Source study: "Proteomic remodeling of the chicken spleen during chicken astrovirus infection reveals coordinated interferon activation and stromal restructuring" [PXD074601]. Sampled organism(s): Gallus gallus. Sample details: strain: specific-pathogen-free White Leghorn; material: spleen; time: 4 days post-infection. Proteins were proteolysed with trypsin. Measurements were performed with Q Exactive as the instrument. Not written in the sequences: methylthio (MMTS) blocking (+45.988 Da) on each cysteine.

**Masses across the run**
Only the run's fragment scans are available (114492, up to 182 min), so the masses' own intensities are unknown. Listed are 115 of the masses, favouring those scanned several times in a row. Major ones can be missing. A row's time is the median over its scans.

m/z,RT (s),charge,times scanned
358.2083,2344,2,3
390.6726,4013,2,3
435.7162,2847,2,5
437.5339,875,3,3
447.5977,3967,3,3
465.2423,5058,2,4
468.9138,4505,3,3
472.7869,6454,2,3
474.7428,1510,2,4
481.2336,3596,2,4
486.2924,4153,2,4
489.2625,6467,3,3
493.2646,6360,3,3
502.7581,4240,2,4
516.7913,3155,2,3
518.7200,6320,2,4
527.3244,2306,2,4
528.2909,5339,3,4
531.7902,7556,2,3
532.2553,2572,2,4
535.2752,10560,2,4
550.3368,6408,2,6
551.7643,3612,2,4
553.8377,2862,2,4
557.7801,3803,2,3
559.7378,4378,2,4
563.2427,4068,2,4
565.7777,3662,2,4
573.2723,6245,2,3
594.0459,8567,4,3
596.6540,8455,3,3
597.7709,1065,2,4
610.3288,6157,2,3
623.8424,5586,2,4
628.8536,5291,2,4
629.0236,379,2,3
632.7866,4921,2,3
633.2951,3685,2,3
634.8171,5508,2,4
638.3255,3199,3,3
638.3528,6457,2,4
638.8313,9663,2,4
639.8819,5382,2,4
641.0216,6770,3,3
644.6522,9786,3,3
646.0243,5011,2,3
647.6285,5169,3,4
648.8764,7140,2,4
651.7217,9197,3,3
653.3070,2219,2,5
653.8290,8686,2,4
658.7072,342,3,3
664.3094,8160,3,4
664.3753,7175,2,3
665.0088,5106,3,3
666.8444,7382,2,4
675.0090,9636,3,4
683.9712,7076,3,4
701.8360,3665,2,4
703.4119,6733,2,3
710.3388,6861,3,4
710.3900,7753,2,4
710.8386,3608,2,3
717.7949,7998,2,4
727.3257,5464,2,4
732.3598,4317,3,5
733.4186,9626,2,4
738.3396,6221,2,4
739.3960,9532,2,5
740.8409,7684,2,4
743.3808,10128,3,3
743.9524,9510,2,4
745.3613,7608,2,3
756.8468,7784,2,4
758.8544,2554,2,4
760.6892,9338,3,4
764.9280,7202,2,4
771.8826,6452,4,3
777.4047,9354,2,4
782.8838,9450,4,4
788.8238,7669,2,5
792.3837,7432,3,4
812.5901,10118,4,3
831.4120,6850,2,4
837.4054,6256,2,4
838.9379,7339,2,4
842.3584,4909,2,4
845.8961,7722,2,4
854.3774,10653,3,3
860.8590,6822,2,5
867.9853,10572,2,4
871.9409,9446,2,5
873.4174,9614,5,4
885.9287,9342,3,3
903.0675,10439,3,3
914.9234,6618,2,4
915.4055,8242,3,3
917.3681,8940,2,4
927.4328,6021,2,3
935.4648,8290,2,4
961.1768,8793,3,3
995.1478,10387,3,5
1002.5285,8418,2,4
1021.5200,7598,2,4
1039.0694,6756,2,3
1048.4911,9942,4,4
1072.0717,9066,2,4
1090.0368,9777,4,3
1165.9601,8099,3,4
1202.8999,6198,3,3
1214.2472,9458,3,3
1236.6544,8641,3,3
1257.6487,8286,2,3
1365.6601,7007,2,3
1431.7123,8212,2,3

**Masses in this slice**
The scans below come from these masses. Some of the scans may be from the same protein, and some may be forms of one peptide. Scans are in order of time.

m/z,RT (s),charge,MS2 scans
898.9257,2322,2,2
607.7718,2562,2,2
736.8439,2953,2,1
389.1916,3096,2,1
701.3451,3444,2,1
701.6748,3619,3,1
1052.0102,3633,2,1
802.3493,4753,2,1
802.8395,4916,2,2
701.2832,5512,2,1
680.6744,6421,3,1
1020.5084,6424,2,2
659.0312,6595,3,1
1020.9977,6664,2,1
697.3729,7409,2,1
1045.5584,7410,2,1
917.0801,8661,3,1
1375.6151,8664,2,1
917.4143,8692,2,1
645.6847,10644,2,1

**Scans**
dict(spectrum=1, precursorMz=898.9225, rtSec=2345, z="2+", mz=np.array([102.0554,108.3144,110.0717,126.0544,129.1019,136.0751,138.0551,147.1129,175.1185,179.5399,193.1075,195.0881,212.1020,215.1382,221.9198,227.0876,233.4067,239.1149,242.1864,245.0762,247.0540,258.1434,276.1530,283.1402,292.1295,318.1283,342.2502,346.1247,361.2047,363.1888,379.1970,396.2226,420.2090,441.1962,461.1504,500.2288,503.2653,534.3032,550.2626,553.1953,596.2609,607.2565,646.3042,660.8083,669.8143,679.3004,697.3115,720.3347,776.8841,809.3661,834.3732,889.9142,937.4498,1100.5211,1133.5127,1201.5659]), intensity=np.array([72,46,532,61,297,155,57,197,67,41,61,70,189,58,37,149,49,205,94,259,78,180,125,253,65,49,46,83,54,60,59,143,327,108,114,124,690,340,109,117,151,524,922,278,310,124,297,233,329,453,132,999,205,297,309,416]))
Assigned peaks: y1+ (147.1129); y2+ (276.1530); y3+ (363.1888); y4+ (420.2090); y6+ (646.3042); y7+ (809.3661); y8+ (937.4498); y9+ (1100.5211); y10+ (1201.5659); y11++ (669.8143); y12++ (720.3347); y13++ (776.8841); b2+ (245.0762); b5+ (596.2609); b6+ (697.3115); y1-H2O+ (129.1019); y2-H2O+ (258.1434); y11-H2O++ (660.8083); b4-H2O+ (441.1962); b6-H2O+ (679.3004); b9-H2O+ (1133.5127); a1+ (102.0554); parent-H2O++ (889.9142); IT internal (215.1382); TH internal (239.1149); immonium H (110.0717); immonium Y (136.0751)
Call: EDITHTYKYPEGSEK [firm, 99%]

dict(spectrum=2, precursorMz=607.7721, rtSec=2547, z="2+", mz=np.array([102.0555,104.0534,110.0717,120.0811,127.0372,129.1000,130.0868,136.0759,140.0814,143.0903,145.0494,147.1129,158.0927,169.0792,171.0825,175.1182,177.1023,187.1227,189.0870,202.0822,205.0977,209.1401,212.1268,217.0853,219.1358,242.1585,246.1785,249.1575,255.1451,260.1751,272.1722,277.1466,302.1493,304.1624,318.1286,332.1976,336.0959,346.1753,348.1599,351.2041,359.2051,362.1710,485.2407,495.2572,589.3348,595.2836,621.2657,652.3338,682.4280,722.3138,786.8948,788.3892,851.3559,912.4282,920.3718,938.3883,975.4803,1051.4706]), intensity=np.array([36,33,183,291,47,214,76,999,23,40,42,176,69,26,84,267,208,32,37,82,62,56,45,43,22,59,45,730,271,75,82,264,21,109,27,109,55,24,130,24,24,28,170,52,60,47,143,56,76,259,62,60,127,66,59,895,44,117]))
Assigned peaks: y1+ (175.1182); y2+ (304.1624); y5+ (621.2657); y6+ (722.3138); y7+ (851.3559); y8+ (938.3883); y9+ (1051.4706); y1-NH3+ (158.0927); y8-H2O+ (920.3718); b3-H2O+ (346.1753); a2+ (249.1575); SET internal (318.1286); immonium E (102.0555); immonium M (104.0534); immonium Y (136.0759)
Call: YLSETGMEER [firm, 99%]

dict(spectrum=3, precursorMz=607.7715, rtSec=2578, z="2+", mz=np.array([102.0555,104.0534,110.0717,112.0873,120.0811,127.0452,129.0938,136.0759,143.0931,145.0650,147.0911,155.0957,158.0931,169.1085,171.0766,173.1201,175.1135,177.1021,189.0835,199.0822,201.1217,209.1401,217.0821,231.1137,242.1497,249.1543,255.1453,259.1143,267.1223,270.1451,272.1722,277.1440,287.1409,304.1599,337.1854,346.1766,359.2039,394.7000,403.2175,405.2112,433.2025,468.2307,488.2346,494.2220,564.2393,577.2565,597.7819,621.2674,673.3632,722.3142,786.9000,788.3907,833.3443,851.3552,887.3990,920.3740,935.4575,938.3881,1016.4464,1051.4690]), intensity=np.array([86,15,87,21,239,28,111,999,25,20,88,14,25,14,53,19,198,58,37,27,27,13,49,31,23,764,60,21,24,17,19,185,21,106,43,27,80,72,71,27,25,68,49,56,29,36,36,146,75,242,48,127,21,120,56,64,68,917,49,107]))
Same precursor as scan 2. The peaks in common include scan 2's y2+, y5+, y6+, y7+, y8+ and y9+.
Assigned peaks: y2+ (304.1599); y3+ (433.2025); y4+ (564.2393); y5+ (621.2674); y6+ (722.3142); y7+ (851.3552); y8+ (938.3881); y9+ (1051.4690); y1-NH3+ (158.0931); y7-H2O+ (833.3443); y8-H2O+ (920.3740); b3-H2O+ (346.1766); LS internal (201.1217); SE internal (217.0821); immonium E (102.0555); immonium M (104.0534); immonium R-NH3 (112.0873); immonium Y (136.0759)
Call: YLSETGMEER [firm, 99%]

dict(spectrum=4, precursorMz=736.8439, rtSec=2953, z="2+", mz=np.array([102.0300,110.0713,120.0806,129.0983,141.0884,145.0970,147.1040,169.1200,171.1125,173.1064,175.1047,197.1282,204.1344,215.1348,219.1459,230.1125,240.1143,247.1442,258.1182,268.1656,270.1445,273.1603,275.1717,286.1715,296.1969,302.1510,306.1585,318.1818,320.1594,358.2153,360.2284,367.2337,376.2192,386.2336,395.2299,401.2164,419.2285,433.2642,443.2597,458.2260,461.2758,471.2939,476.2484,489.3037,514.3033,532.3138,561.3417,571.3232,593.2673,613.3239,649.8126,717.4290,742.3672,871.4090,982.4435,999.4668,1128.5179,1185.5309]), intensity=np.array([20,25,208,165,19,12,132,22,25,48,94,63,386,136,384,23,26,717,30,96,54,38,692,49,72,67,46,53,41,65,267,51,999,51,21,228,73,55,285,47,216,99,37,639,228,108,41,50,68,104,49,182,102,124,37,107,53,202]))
Assigned peaks: y2+ (306.1585); y5+ (613.3239); y6+ (742.3672); y7+ (871.4090); y8+ (999.4668); y9+ (1128.5179); y10+ (1185.5309); y10++ (593.2673); y11++ (649.8126); y8-NH3+ (982.4435); b3-H2O+ (270.1445); immonium H (110.0713)
Call: SSLGEQEEGLHMR [good, 90%]

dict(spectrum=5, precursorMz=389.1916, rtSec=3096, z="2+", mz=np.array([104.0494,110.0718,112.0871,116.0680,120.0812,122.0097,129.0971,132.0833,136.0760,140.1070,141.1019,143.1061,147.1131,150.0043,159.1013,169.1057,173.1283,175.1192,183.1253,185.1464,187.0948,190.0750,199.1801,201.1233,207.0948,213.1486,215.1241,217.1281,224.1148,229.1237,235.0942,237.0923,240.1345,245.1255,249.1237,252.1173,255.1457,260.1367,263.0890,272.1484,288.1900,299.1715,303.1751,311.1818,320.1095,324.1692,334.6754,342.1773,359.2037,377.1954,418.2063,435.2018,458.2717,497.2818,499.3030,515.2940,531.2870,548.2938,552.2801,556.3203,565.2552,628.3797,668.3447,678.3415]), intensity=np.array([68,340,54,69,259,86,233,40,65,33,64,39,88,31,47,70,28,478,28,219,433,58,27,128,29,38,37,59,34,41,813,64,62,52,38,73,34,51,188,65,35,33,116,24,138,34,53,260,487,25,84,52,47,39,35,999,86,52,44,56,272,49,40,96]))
Assigned peaks: y1+ (175.1192); y3+ (359.2037); y4+ (458.2717); y5+ (515.2940); y6+ (628.3797); b2+ (263.0890); b3+ (320.1095); y2-NH3+ (245.1255); y3-NH3+ (342.1773); y5-H2O+ (497.2818); a1+ (122.0097); a2+ (235.0942); immonium R-NH3 (112.0871)
Call: CLGVPSR [firm, 99%]

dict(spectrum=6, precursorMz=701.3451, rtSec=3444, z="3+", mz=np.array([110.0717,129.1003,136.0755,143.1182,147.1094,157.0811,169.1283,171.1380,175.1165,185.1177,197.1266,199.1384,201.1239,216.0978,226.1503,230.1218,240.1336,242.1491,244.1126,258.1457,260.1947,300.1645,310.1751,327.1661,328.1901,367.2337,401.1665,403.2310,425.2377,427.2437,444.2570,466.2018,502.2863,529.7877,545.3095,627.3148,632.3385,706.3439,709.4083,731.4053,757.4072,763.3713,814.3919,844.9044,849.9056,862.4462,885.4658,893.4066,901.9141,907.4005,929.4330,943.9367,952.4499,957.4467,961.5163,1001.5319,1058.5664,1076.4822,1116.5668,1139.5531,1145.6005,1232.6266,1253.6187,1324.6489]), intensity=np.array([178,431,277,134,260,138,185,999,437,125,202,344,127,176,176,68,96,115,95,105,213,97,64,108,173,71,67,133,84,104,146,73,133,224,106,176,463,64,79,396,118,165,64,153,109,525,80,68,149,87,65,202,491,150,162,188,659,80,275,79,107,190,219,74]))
Assigned peaks: y1+ (175.1165); y3+ (403.2310); y9+ (1001.5319); y10+ (1116.5668); y11+ (1253.6187); y11++ (627.3148); y12+ (1324.6489); y13++ (706.3439); y14++ (763.3713); y15++ (844.9044); y16++ (901.9141); y17++ (952.4499); y16-NH3++ (893.4066); y17-NH3++ (943.9367); immonium H (110.0717); immonium Y (136.0755)
Call: VVTNYNSAHDTNGNLVIDR [firm, 99%]

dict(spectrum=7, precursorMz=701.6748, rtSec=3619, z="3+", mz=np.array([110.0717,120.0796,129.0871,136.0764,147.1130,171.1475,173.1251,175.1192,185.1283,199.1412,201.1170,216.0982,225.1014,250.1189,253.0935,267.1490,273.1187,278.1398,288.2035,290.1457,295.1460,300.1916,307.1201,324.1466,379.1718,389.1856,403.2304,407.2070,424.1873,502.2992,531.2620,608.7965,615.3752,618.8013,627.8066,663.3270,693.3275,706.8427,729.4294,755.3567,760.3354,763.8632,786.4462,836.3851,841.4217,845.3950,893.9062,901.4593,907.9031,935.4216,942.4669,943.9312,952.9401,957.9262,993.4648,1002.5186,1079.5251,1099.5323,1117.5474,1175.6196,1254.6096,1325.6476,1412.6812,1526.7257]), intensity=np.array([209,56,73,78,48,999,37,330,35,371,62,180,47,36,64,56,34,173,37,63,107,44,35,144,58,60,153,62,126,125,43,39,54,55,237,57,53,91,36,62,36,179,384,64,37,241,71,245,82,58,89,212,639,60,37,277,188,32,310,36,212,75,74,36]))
Compared with scan 6, this peptide measures about 0.99 Da heavier. Recurring here: scan 6's y1+ and y3+. Shifted by that mass, divided by the ion's charge: that scan's y9+ to 1002.5186, y10+ to 1117.5474, y11+ to 1254.6096, y11++ to 627.8066, y12+ to 1325.6476.
Assigned peaks: y1+ (175.1192); y2+ (290.1457); y3+ (403.2304); y4+ (502.2992); y6+ (729.4294); y7+ (786.4462); y9+ (1002.5186); y10+ (1117.5474); y11+ (1254.6096); y11++ (627.8066); y12+ (1325.6476); y12++ (663.3270); y13+ (1412.6812); y13++ (706.8427); y14+ (1526.7257); y14++ (763.8632); y15++ (845.3950); y17++ (952.9401); b2+ (199.1412); b3+ (300.1916); y2-NH3+ (273.1187); y10-H2O+ (1099.5323); y11-H2O++ (618.8013); y14-NH3++ (755.3567); y15-H2O++ (836.3851); y16-NH3++ (893.9062); y17-H2O++ (943.9312); y18-H2O++ (993.4648); a2+ (171.1475); TN internal (216.0982); HD internal (253.0935); immonium H (110.0717); immonium Y (136.0764)
Call: VVTNYNSAHDTN(deam)GNLVIDR [firm, 99%]

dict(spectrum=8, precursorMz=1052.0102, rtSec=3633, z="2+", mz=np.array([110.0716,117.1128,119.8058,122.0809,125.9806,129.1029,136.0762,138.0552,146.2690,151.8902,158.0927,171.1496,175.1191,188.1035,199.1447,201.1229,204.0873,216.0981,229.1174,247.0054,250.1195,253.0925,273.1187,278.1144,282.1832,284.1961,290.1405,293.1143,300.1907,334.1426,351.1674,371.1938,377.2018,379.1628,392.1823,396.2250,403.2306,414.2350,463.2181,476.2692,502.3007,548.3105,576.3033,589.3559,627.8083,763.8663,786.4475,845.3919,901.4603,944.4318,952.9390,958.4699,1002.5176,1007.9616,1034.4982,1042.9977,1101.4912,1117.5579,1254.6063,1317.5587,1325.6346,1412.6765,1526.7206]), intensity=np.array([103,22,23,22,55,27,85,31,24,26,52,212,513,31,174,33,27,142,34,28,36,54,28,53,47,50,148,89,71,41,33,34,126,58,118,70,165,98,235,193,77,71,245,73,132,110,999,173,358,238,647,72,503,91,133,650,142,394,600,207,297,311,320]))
Same neutral mass as scan 7, at another charge and at about the same time. The peaks in common include scan 7's y11+, y11++, y12+, y13+, y14+, y14++, y15++ and y17++.
Assigned peaks: y1+ (175.1191); y2+ (290.1405); y3+ (403.2306); y4+ (502.3007); y7+ (786.4475); y8+ (901.4603); y9+ (1002.5176); y10+ (1117.5579); y11+ (1254.6063); y11++ (627.8083); y12+ (1325.6346); y13+ (1412.6765); y14+ (1526.7206); y14++ (763.8663); y15++ (845.3919); y17++ (952.9390); b2+ (199.1447); b3+ (300.1907); b4+ (414.2350); b10+ (1101.4912); b12+ (1317.5587); y1-NH3+ (158.0927); y2-NH3+ (273.1187); y17-NH3++ (944.4318); b3-H2O+ (282.1832); b4-H2O+ (396.2250); a2+ (171.1496); parent-H2O++ (1042.9977); TN-CO internal (188.1035); VT internal (201.1229); TN internal (216.0981); ID internal (229.1174); NY-CO internal (250.1195); HD internal (253.0925); NY internal (278.1144); TNY internal (379.1628); immonium H (110.0716); immonium Y (136.0762)
Call: VVTNYNSAHDTN(deam)GNLVIDR [firm, 99%]

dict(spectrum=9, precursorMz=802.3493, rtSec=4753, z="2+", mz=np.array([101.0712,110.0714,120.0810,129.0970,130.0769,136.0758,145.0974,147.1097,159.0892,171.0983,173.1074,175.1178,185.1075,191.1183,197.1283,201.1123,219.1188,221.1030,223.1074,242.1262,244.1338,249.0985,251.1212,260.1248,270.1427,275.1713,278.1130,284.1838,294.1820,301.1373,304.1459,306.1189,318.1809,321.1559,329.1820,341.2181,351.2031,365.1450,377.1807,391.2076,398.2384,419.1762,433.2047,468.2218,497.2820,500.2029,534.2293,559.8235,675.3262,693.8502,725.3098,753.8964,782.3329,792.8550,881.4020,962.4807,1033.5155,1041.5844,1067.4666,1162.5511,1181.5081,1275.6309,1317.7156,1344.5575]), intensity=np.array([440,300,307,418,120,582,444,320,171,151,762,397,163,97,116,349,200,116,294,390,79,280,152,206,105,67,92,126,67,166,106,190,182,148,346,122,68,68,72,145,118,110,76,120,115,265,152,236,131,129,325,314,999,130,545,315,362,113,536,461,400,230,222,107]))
Assigned peaks: y2+ (294.1820); y3+ (351.2031); y4+ (500.2029); y6+ (725.3098); y7+ (782.3329); y8+ (881.4020); y10+ (1067.4666); y11+ (1181.5081); b3+ (260.1248); a2+ (145.0974); SYN internal (365.1450); immonium Q (101.0712); immonium F (120.0810); immonium Y (136.0758)
Call: TASYNGEVGPQCGFK [firm, 99%]

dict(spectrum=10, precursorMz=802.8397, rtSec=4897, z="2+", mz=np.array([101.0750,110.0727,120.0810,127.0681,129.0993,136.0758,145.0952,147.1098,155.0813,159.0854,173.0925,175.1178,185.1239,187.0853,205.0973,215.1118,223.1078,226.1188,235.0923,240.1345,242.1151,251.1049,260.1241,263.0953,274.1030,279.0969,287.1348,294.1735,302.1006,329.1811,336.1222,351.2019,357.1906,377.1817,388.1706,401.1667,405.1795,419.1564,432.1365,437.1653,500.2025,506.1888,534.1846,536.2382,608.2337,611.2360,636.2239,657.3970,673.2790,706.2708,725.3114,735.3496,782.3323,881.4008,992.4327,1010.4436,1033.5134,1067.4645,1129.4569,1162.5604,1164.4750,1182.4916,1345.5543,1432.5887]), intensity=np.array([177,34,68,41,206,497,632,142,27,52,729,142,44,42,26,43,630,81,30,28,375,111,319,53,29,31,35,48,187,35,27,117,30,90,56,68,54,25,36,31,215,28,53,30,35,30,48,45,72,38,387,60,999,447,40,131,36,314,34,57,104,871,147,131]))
Relative to scan 9, the neutral mass is about 0.98 Da heavier. The peaks in common include scan 9's b3+, y3+, y4+, y6+, y7+, y8+ and y10+. Moved by the same mass: scan 9's y11+ to 1182.4916.
Assigned peaks: y3+ (351.2019); y4+ (500.2025); y6+ (725.3114); y7+ (782.3323); y8+ (881.4008); y9+ (1010.4436); y10+ (1067.4645); y11+ (1182.4916); y12+ (1345.5543); y12++ (673.2790); y13+ (1432.5887); b2+ (173.0925); b3+ (260.1241); y5-NH3+ (611.2360); y9-H2O+ (992.4327); y11-H2O+ (1164.4750); b2-H2O+ (155.0813); b3-H2O+ (242.1151); b4-H2O+ (405.1795); b7-H2O+ (706.2708); a2+ (145.0952); GF internal (205.0973); SY-CO internal (223.1078); PQ internal (226.1188); SY internal (251.1049); YN(deam) internal (279.0969); N(deam)GE internal (302.1006); N(deam)GEV internal (401.1667); GPQC internal (432.1365); ASYN(deam) internal (437.1653); immonium F (120.0810); immonium Y (136.0758)
Call: TASYN(deam)GEVGPQCGFK [firm, 99%]

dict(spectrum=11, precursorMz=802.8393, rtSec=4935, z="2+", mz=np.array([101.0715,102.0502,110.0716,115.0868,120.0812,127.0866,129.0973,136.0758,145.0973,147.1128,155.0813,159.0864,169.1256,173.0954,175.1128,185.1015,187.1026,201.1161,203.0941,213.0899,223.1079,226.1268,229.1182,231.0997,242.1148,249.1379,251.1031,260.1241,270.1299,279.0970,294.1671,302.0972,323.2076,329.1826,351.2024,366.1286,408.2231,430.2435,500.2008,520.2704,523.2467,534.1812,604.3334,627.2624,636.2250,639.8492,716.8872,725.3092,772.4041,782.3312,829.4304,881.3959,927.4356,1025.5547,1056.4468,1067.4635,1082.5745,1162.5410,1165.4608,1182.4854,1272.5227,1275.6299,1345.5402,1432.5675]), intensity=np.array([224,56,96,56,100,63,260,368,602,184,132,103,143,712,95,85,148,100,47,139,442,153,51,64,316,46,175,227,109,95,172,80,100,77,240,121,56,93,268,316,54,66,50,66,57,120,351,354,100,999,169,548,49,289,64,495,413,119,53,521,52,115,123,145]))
Same precursor as scan 10. Recurring here: that scan's y4+, y6+, y7+, y8+, y10+, y11+, y12+ and y13+.
Assigned peaks: y1+ (147.1128); y3+ (351.2024); y4+ (500.2008); y6+ (725.3092); y7+ (782.3312); y8+ (881.3959); y10+ (1067.4635); y11+ (1182.4854); y12+ (1345.5402); y13+ (1432.5675); b2+ (173.0954); b3+ (260.1241); y11-NH3+ (1165.4608); b2-H2O+ (155.0813); b3-H2O+ (242.1148); a2+ (145.0973); SY-CO internal (223.1079); EV internal (229.1182); SY internal (251.1031); YN(deam) internal (279.0970); N(deam)GE internal (302.0972); SYN(deam) internal (366.1286); immonium Q (101.0715); immonium F (120.0812); immonium Y (136.0758)
Call: TASYN(deam)GEVGPQCGFK [firm, 99%]

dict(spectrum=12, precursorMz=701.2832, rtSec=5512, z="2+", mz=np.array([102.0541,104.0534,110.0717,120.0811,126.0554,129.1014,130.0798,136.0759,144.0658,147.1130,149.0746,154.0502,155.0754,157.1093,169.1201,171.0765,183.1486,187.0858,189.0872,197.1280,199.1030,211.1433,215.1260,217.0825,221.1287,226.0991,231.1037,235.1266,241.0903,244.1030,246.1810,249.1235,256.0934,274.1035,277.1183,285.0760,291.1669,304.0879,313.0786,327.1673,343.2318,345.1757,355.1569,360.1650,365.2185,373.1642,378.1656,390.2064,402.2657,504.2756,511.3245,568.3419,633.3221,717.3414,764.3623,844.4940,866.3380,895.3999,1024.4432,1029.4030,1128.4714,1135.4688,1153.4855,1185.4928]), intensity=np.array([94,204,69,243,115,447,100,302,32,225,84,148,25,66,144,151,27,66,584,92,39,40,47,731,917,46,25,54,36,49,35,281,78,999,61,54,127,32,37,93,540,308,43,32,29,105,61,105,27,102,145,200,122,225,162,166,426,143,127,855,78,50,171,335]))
Assigned peaks: y1+ (147.1130); y2+ (246.1810); y3+ (343.2318); y5+ (511.3245); y6+ (568.3419); y7+ (717.3414); y8+ (866.3380); y9+ (1029.4030); y10+ (1128.4714); y11+ (1185.4928); b2+ (217.0825); b3+ (274.1035); y1-H2O+ (129.1014); b3-H2O+ (256.0934); a2+ (189.0872); PV internal (197.1280); PAPV internal (365.2185); immonium E (102.0541); immonium Y (136.0759)
Call: SEGVYCCGPAPVK [good, 90%]
Probable co-eluting peptide: TFEEMMENVGSK (2+, m/z 701.31): b2+ (249.1235); y3+ (291.1669); b3+ (378.1656); y5+ (504.2756); y6+ (633.3221); y7+ (764.3623); y8+ (895.3999); y9+ (1024.4432); y10+ (1153.4855)

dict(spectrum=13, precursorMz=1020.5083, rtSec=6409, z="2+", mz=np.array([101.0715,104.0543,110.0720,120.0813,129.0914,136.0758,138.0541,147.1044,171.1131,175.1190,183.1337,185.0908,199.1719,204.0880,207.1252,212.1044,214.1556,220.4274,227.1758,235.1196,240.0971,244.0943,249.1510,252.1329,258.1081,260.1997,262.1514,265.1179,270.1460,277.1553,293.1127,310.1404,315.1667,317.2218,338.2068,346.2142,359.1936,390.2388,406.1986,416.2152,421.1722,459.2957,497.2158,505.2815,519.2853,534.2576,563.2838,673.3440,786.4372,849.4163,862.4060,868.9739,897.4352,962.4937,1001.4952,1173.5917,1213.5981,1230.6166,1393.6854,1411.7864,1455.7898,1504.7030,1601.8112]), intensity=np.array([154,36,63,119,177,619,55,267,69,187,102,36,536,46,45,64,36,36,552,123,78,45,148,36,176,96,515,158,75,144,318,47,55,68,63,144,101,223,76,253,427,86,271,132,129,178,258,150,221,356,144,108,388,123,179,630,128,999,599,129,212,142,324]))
Assigned peaks: y2+ (260.1997); y4+ (505.2815); y7+ (849.4163); y8+ (962.4937); y10+ (1173.5917); y11+ (1230.6166); y12+ (1393.6854); b2+ (227.1758); b3+ (390.2388); b4+ (519.2853); y11-NH3+ (1213.5981); y13-NH3+ (1504.7030); LYE internal (406.1986); YEQ internal (421.1722); LYEQ internal (534.2576); immonium Q (101.0715); immonium M (104.0543); immonium Y (136.0758)
Call: ILYEQYGPNLTQDNMIK [firm, 99%]

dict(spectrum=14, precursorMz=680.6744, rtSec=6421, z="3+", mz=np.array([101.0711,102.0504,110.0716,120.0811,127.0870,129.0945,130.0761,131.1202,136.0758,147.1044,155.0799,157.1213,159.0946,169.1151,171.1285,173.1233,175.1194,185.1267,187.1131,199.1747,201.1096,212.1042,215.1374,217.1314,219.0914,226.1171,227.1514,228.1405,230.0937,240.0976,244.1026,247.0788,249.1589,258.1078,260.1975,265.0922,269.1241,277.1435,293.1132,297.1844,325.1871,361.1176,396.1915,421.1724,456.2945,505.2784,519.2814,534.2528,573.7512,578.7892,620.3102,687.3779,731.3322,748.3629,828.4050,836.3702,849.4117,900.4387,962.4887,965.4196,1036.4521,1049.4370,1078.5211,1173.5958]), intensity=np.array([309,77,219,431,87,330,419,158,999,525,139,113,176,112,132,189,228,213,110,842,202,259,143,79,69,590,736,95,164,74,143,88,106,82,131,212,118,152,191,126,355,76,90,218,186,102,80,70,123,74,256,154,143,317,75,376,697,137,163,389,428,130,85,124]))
Same neutral mass as scan 13, at another charge and at about the same time. Recurring here: scan 13's b4+, y2+, y4+, y7+, y8+ and y10+.
Assigned peaks: y2+ (260.1975); y4+ (505.2784); y5+ (620.3102); y6+ (748.3629); y7+ (849.4117); y8+ (962.4887); y10+ (1173.5958); b4+ (519.2814); b9+ (1078.5211); y6-NH3+ (731.3322); y10-NH3++ (578.7892); GPN internal (269.1241); PNL internal (325.1871); DNM internal (361.1176); YEQ internal (421.1724); LYEQ internal (534.2528); immonium Q (101.0711); immonium Y (136.0758)
Call: ILYEQYGPNLTQDNMIK [firm, 99%]

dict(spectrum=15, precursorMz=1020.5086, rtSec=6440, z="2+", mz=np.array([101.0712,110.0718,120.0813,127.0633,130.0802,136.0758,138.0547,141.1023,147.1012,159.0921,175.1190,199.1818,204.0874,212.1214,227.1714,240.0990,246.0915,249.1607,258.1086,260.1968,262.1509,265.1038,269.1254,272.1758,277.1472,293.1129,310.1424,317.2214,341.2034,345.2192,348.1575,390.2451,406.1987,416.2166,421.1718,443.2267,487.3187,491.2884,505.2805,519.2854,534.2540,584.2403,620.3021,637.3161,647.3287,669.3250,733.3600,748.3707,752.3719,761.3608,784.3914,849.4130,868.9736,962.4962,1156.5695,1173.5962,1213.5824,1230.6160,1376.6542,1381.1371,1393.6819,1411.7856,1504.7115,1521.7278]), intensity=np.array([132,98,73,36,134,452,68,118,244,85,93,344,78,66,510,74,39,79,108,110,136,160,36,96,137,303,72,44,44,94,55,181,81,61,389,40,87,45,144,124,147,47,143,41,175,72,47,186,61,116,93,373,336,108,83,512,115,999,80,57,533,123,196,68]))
Same precursor as scan 13. The peaks in common include scan 13's b4+, y2+, y4+, y7+, y8+, y10+, y11+ and y12+.
Assigned peaks: y2+ (260.1968); y4+ (505.2805); y5+ (620.3021); y6+ (748.3707); y7+ (849.4130); y8+ (962.4962); y10+ (1173.5962); y11+ (1230.6160); y12+ (1393.6819); y13+ (1521.7278); y13++ (761.3608); b2+ (227.1714); b3+ (390.2451); b4+ (519.2854); b5+ (647.3287); y10-NH3+ (1156.5695); y11-NH3+ (1213.5824); y12-NH3+ (1376.6542); y13-NH3+ (1504.7115); y13-H2O++ (752.3719); a2+ (199.1818); a4+ (491.2884); EQ-H2O internal (240.0990); NM internal (246.0915); EQ internal (258.1086); GPN internal (269.1254); YE internal (293.1129); LYE internal (406.1987); YEQ internal (421.1718); LYEQ internal (534.2540); PNLTQD internal (669.3250); immonium Q (101.0712); immonium Y (136.0758)
Call: ILYEQYGPNLTQDNMIK [firm, 99%]

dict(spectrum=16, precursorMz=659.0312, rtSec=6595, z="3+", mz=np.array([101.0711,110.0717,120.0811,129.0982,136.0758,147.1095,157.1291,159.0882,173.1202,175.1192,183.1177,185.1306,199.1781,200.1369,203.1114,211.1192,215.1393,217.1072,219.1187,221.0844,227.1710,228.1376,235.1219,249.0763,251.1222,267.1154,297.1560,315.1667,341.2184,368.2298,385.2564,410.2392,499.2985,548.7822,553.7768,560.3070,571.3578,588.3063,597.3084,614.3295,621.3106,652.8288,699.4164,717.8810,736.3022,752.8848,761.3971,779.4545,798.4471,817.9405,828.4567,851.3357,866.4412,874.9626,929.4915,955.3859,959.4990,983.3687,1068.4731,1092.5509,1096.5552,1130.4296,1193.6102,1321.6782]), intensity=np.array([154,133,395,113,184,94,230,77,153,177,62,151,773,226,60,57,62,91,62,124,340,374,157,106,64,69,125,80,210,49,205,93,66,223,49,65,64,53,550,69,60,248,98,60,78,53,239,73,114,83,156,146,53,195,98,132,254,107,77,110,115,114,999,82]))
Assigned peaks: y1+ (175.1192); y3+ (385.2564); y5+ (571.3578); y6+ (699.4164); y7+ (828.4567); y8+ (959.4990); y9+ (1096.5552); y9++ (548.7822); y10+ (1193.6102); y10++ (597.3084); y11+ (1321.6782); y12++ (717.8810); y13++ (761.3971); y14++ (817.9405); y15++ (874.9626); b3+ (341.2184); y3-NH3+ (368.2298); y10-H2O++ (588.3063); y11-NH3++ (652.8288); y13-NH3++ (752.8848); y15-NH3++ (866.4412); a2+ (199.1781); NLS-H2O internal (297.1560); NLS internal (315.1667); immonium Q (101.0711); immonium H (110.0717)
Call: LLNLSLQPHMEQSVPLR [firm, 99%]

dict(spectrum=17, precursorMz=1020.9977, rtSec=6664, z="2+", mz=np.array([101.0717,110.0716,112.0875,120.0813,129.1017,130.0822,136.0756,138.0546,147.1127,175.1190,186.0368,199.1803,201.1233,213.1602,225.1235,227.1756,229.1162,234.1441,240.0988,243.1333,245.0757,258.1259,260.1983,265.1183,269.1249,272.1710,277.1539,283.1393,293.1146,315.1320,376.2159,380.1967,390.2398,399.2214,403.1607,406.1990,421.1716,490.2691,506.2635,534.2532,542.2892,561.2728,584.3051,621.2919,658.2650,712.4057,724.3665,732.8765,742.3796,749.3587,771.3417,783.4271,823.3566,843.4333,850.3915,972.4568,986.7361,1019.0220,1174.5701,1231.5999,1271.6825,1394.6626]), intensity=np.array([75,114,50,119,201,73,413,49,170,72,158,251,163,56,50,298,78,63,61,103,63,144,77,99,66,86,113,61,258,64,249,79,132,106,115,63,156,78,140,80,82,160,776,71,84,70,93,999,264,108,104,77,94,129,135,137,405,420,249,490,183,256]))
Against scan 15, the neutral mass is about 0.98 Da heavier. The peaks in common include scan 15's b2+, b3+ and y2+. Shifted by that mass: scan 15's y4+ to 506.2635, y5+ to 621.2919, y6+ to 749.3587, y7+ to 850.3915, y10+ to 1174.5701.
Assigned peaks: y1+ (147.1127); y2+ (260.1983); y4+ (506.2635); y5+ (621.2919); y6+ (749.3587); y7+ (850.3915); y10+ (1174.5701); y11+ (1231.5999); y12+ (1394.6626); b2+ (227.1756); b3+ (390.2398); y1-H2O+ (129.1017); a2+ (199.1803); GPN internal (269.1249); YEQ-H2O internal (403.1607); LYE internal (406.1990); YEQ internal (421.1716); LYEQ internal (534.2532); immonium Q (101.0717); immonium Y (136.0756)
Call: ILYEQYGPNLTQDN(deam)MIK [good, 95%]

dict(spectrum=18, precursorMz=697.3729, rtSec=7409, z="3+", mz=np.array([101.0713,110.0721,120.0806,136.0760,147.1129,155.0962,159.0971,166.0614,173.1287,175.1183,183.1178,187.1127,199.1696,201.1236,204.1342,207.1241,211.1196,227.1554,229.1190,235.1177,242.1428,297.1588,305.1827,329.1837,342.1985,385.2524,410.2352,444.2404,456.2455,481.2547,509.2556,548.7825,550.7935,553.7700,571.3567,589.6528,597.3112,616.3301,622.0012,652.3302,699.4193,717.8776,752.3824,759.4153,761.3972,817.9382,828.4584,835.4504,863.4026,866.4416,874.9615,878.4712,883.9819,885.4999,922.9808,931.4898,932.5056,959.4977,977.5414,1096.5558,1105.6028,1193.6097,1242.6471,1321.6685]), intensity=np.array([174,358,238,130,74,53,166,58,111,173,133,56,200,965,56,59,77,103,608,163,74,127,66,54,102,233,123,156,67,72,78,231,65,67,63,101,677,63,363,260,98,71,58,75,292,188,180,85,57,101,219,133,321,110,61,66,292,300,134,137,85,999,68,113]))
Against scan 16, the neutral mass is about 115.03 Da heavier. Recurring here: scan 16's y9++, y10+, y10++, y11+, y12++, y13++, y14++ and y15++. Shifted by that mass: that scan's b3+ to 456.2455 (b4+ here).
Assigned peaks: y1+ (175.1183); y3+ (385.2524); y5+ (571.3567); y6+ (699.4193); y7+ (828.4584); y8+ (959.4977); y9+ (1096.5558); y9++ (548.7825); y10+ (1193.6097); y10++ (597.3112); y11+ (1321.6685); y12++ (717.8776); y13++ (761.3972); y14++ (817.9382); y15++ (874.9615); b2+ (229.1190); b3+ (342.1985); b4+ (456.2455); y11-H2O++ (652.3302); y13-H2O++ (752.3824); y15-NH3++ (866.4416); y16-NH3++ (922.9808); a2+ (201.1236); PH-CO internal (207.1241); PH internal (235.1177); SLQ internal (329.1837); immonium Q (101.0713); immonium H (110.0721)
Call: DLLNLSLQPHMEQSVPLR [firm, 99%]

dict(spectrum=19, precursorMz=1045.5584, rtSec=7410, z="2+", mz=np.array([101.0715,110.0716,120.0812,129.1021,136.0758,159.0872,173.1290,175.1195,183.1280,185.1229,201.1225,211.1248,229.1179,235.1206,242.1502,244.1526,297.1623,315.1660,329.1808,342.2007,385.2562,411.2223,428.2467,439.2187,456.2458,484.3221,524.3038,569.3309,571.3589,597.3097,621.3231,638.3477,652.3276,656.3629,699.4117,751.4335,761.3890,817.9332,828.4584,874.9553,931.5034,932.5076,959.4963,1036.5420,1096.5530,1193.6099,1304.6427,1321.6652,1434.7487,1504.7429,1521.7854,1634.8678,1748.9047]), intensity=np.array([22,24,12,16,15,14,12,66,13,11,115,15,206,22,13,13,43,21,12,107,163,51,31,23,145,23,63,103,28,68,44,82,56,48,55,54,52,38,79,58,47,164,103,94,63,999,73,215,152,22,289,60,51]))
Same neutral mass as scan 18, in a different charge state and at about the same time. Shared peaks include that scan's y8+, y9+, y10+, y10++, y11+, y13++, y14++ and y15++.
Assigned peaks: y1+ (175.1195); y3+ (385.2562); y4+ (484.3221); y5+ (571.3589); y6+ (699.4117); y7+ (828.4584); y8+ (959.4963); y9+ (1096.5530); y10+ (1193.6099); y10++ (597.3097); y11+ (1321.6652); y12+ (1434.7487); y13+ (1521.7854); y13++ (761.3890); y14+ (1634.8678); y14++ (817.9332); y15+ (1748.9047); y15++ (874.9553); y16++ (931.5034); b2+ (229.1179); b3+ (342.2007); b4+ (456.2458); b5+ (569.3309); b6+ (656.3629); y11-NH3+ (1304.6427); y11-H2O++ (652.3276); y13-NH3+ (1504.7429); b4-NH3+ (439.2187); b6-H2O+ (638.3477); b7-H2O+ (751.4335); a2+ (201.1225); a4+ (428.2467); parent-H2O++ (1036.5420); PH internal (235.1206); LQ internal (242.1502); NLS internal (315.1660); SLQ internal (329.1808); immonium Q (101.0715); immonium H (110.0716)
Call: DLLNLSLQPHMEQSVPLR [firm, 99%]

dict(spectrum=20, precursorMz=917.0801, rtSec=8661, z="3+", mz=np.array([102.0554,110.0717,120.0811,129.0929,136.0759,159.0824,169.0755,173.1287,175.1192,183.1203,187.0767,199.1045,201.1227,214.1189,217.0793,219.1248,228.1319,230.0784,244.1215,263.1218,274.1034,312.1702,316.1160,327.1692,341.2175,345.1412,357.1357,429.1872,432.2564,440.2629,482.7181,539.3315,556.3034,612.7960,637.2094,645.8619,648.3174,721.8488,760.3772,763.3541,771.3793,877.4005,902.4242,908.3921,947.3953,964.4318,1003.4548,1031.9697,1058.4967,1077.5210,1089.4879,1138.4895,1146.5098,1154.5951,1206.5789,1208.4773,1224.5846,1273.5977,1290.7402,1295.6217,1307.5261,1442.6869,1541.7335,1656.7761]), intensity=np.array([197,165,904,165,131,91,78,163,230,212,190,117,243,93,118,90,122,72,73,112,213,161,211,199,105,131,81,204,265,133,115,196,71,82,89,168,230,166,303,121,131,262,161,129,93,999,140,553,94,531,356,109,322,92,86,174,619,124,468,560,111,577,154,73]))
Assigned peaks: y1+ (175.1192); y3+ (432.2564); y6+ (763.3541); y7+ (877.4005); y8+ (964.4318); y8++ (482.7181); y9+ (1077.5210); y10+ (1224.5846); y10++ (612.7960); y11+ (1295.6217); y11++ (648.3174); y12+ (1442.6869); y12++ (721.8488); y13+ (1541.7335); y13++ (771.3793); y14+ (1656.7761); y15++ (902.4242); y17++ (1003.4548); y18++ (1031.9697); y19++ (1089.4879); y20++ (1146.5098); b2+ (201.1227); b12+ (1208.4773); b13+ (1307.5261); y8-NH3+ (947.3953); y10-H2O+ (1206.5789); a2+ (173.1287); NN(deam) internal (230.0784); SEG internal (274.1034); SEGA internal (345.1412); immonium E (102.0554); immonium F (120.0811)
Call: LSEGANN(deam)GSDFDVFAFISNDTDKER [firm, 98%]

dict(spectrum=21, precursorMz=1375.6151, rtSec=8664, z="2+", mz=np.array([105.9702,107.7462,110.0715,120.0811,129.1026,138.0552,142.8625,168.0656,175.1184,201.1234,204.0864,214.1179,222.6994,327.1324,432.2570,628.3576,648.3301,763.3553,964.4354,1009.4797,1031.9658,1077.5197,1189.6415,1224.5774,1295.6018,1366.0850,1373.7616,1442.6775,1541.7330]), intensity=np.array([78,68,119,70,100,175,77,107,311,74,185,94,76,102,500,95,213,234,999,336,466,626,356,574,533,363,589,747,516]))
Assigned peaks: y1+ (175.1184); y3+ (432.2570); y5+ (648.3301); y6+ (763.3553); y8+ (964.4354); y9+ (1077.5197); y10+ (1224.5774); y11+ (1295.6018); y12+ (1442.6775); y13+ (1541.7330); y18++ (1031.9658); b2+ (201.1234); parent-H2O++ (1366.0850); immonium F (120.0811)
Call: LSEGANN(deam)GSDFDVFAFISNDTDKER via the M+1 peak [good, 85%]; else none of these [speculative, 15%]

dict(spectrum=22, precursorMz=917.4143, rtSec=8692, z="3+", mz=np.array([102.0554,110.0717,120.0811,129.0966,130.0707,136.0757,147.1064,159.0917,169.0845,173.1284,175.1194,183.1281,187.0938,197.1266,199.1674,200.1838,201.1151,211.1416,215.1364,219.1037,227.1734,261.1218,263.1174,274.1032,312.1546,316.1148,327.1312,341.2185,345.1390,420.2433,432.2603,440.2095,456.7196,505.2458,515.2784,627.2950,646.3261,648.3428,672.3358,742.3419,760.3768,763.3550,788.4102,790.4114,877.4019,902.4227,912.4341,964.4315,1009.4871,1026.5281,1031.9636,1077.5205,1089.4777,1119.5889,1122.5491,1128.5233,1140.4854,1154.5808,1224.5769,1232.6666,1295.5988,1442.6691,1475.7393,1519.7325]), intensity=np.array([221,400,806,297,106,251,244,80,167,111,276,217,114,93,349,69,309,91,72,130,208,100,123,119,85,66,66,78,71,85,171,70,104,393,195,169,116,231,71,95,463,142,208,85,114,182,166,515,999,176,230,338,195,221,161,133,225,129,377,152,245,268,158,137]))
Assigned peaks: y1+ (175.1194); y3+ (432.2603); y5+ (648.3428); y6+ (763.3550); y7+ (877.4019); y8+ (964.4315); y9+ (1077.5205); y10+ (1224.5769); y11+ (1295.5988); y12+ (1442.6691); y15++ (902.4227); y18++ (1031.9636); y19++ (1089.4777); b3-H2O+ (312.1546); b5-H2O+ (440.2095); a2+ (173.1284); SEG internal (274.1032); SEGA internal (345.1390); immonium E (102.0554); immonium F (120.0811)
Call: LSEGANN(deam)GSDFDVFAFISNDTDKER via the M+1 peak [good, 90%]

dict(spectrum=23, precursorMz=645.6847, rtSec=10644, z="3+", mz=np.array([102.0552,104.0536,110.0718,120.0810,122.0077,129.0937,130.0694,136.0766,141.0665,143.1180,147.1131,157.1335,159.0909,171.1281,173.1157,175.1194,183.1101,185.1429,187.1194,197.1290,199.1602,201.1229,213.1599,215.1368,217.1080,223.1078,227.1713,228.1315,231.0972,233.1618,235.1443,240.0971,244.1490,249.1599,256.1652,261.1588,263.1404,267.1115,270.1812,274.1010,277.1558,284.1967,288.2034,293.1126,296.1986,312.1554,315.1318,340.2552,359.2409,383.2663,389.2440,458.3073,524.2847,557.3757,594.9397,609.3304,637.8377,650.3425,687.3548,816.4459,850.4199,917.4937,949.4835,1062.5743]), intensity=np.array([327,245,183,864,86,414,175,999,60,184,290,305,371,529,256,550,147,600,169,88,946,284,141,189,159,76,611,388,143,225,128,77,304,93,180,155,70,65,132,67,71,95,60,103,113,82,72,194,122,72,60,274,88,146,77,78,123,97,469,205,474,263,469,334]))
Assigned peaks: y1+ (175.1194); y2+ (288.2034); y3+ (359.2409); y4+ (458.3073); y5+ (557.3757); y8+ (816.4459); y9+ (917.4937); b3+ (270.1812); b4+ (383.2663); immonium E (102.0552); immonium Y (136.0766)
Call: VVALLTEYETGDSVVAIR [firm, 98%]

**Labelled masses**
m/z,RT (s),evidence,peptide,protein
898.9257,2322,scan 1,EDITHTYKYPEGSEK,TGM2
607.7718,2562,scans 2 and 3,YLSETGMEER,TGM2
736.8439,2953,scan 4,SSLGEQEEGLHMR,TGM2
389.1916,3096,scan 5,CLGVPSR,TGM2
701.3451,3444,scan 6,VVTNYNSAHDTNGNLVIDR,TGM2
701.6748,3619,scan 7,VVTNYNSAHDTN(deam)GNLVIDR,TGM2
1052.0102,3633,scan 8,VVTNYNSAHDTN(deam)GNLVIDR,TGM2
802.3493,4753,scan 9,TASYNGEVGPQCGFK,TGM2
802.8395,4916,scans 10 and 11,TASYN(deam)GEVGPQCGFK,TGM2
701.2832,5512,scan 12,SEGVYCCGPAPVK,TGM2
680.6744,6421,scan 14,ILYEQYGPNLTQDNMIK,TGM2
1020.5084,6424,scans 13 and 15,ILYEQYGPNLTQDNMIK,TGM2
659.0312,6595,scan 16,LLNLSLQPHMEQSVPLR,TGM2
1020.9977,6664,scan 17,ILYEQYGPNLTQDN(deam)MIK,TGM2
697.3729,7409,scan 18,DLLNLSLQPHMEQSVPLR,TGM2
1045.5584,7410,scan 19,DLLNLSLQPHMEQSVPLR,TGM2
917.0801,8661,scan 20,LSEGANN(deam)GSDFDVFAFISNDTDKER,TGM2
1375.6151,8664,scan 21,LSEGANN(deam)GSDFDVFAFISNDTDKER via the M+1 peak,TGM2
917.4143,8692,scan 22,LSEGANN(deam)GSDFDVFAFISNDTDKER via the M+1 peak,TGM2
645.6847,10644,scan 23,VVALLTEYETGDSVVAIR,TGM2

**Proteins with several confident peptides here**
- Scans 1, 2, 3, 4, 5, 6, 7, 8, 9, 10, 11, 12, 13, 14, 15, 16, 17, 18, 19, 20, 21, 22 and 23: 12 peptides of Protein-glutamine gamma-glutamyltransferase 2 (TGM2, Q01841). These scans cover residues 291-326, 366-378, 437-451, 464-476, 479-503 and 513-580 of its 689 residues.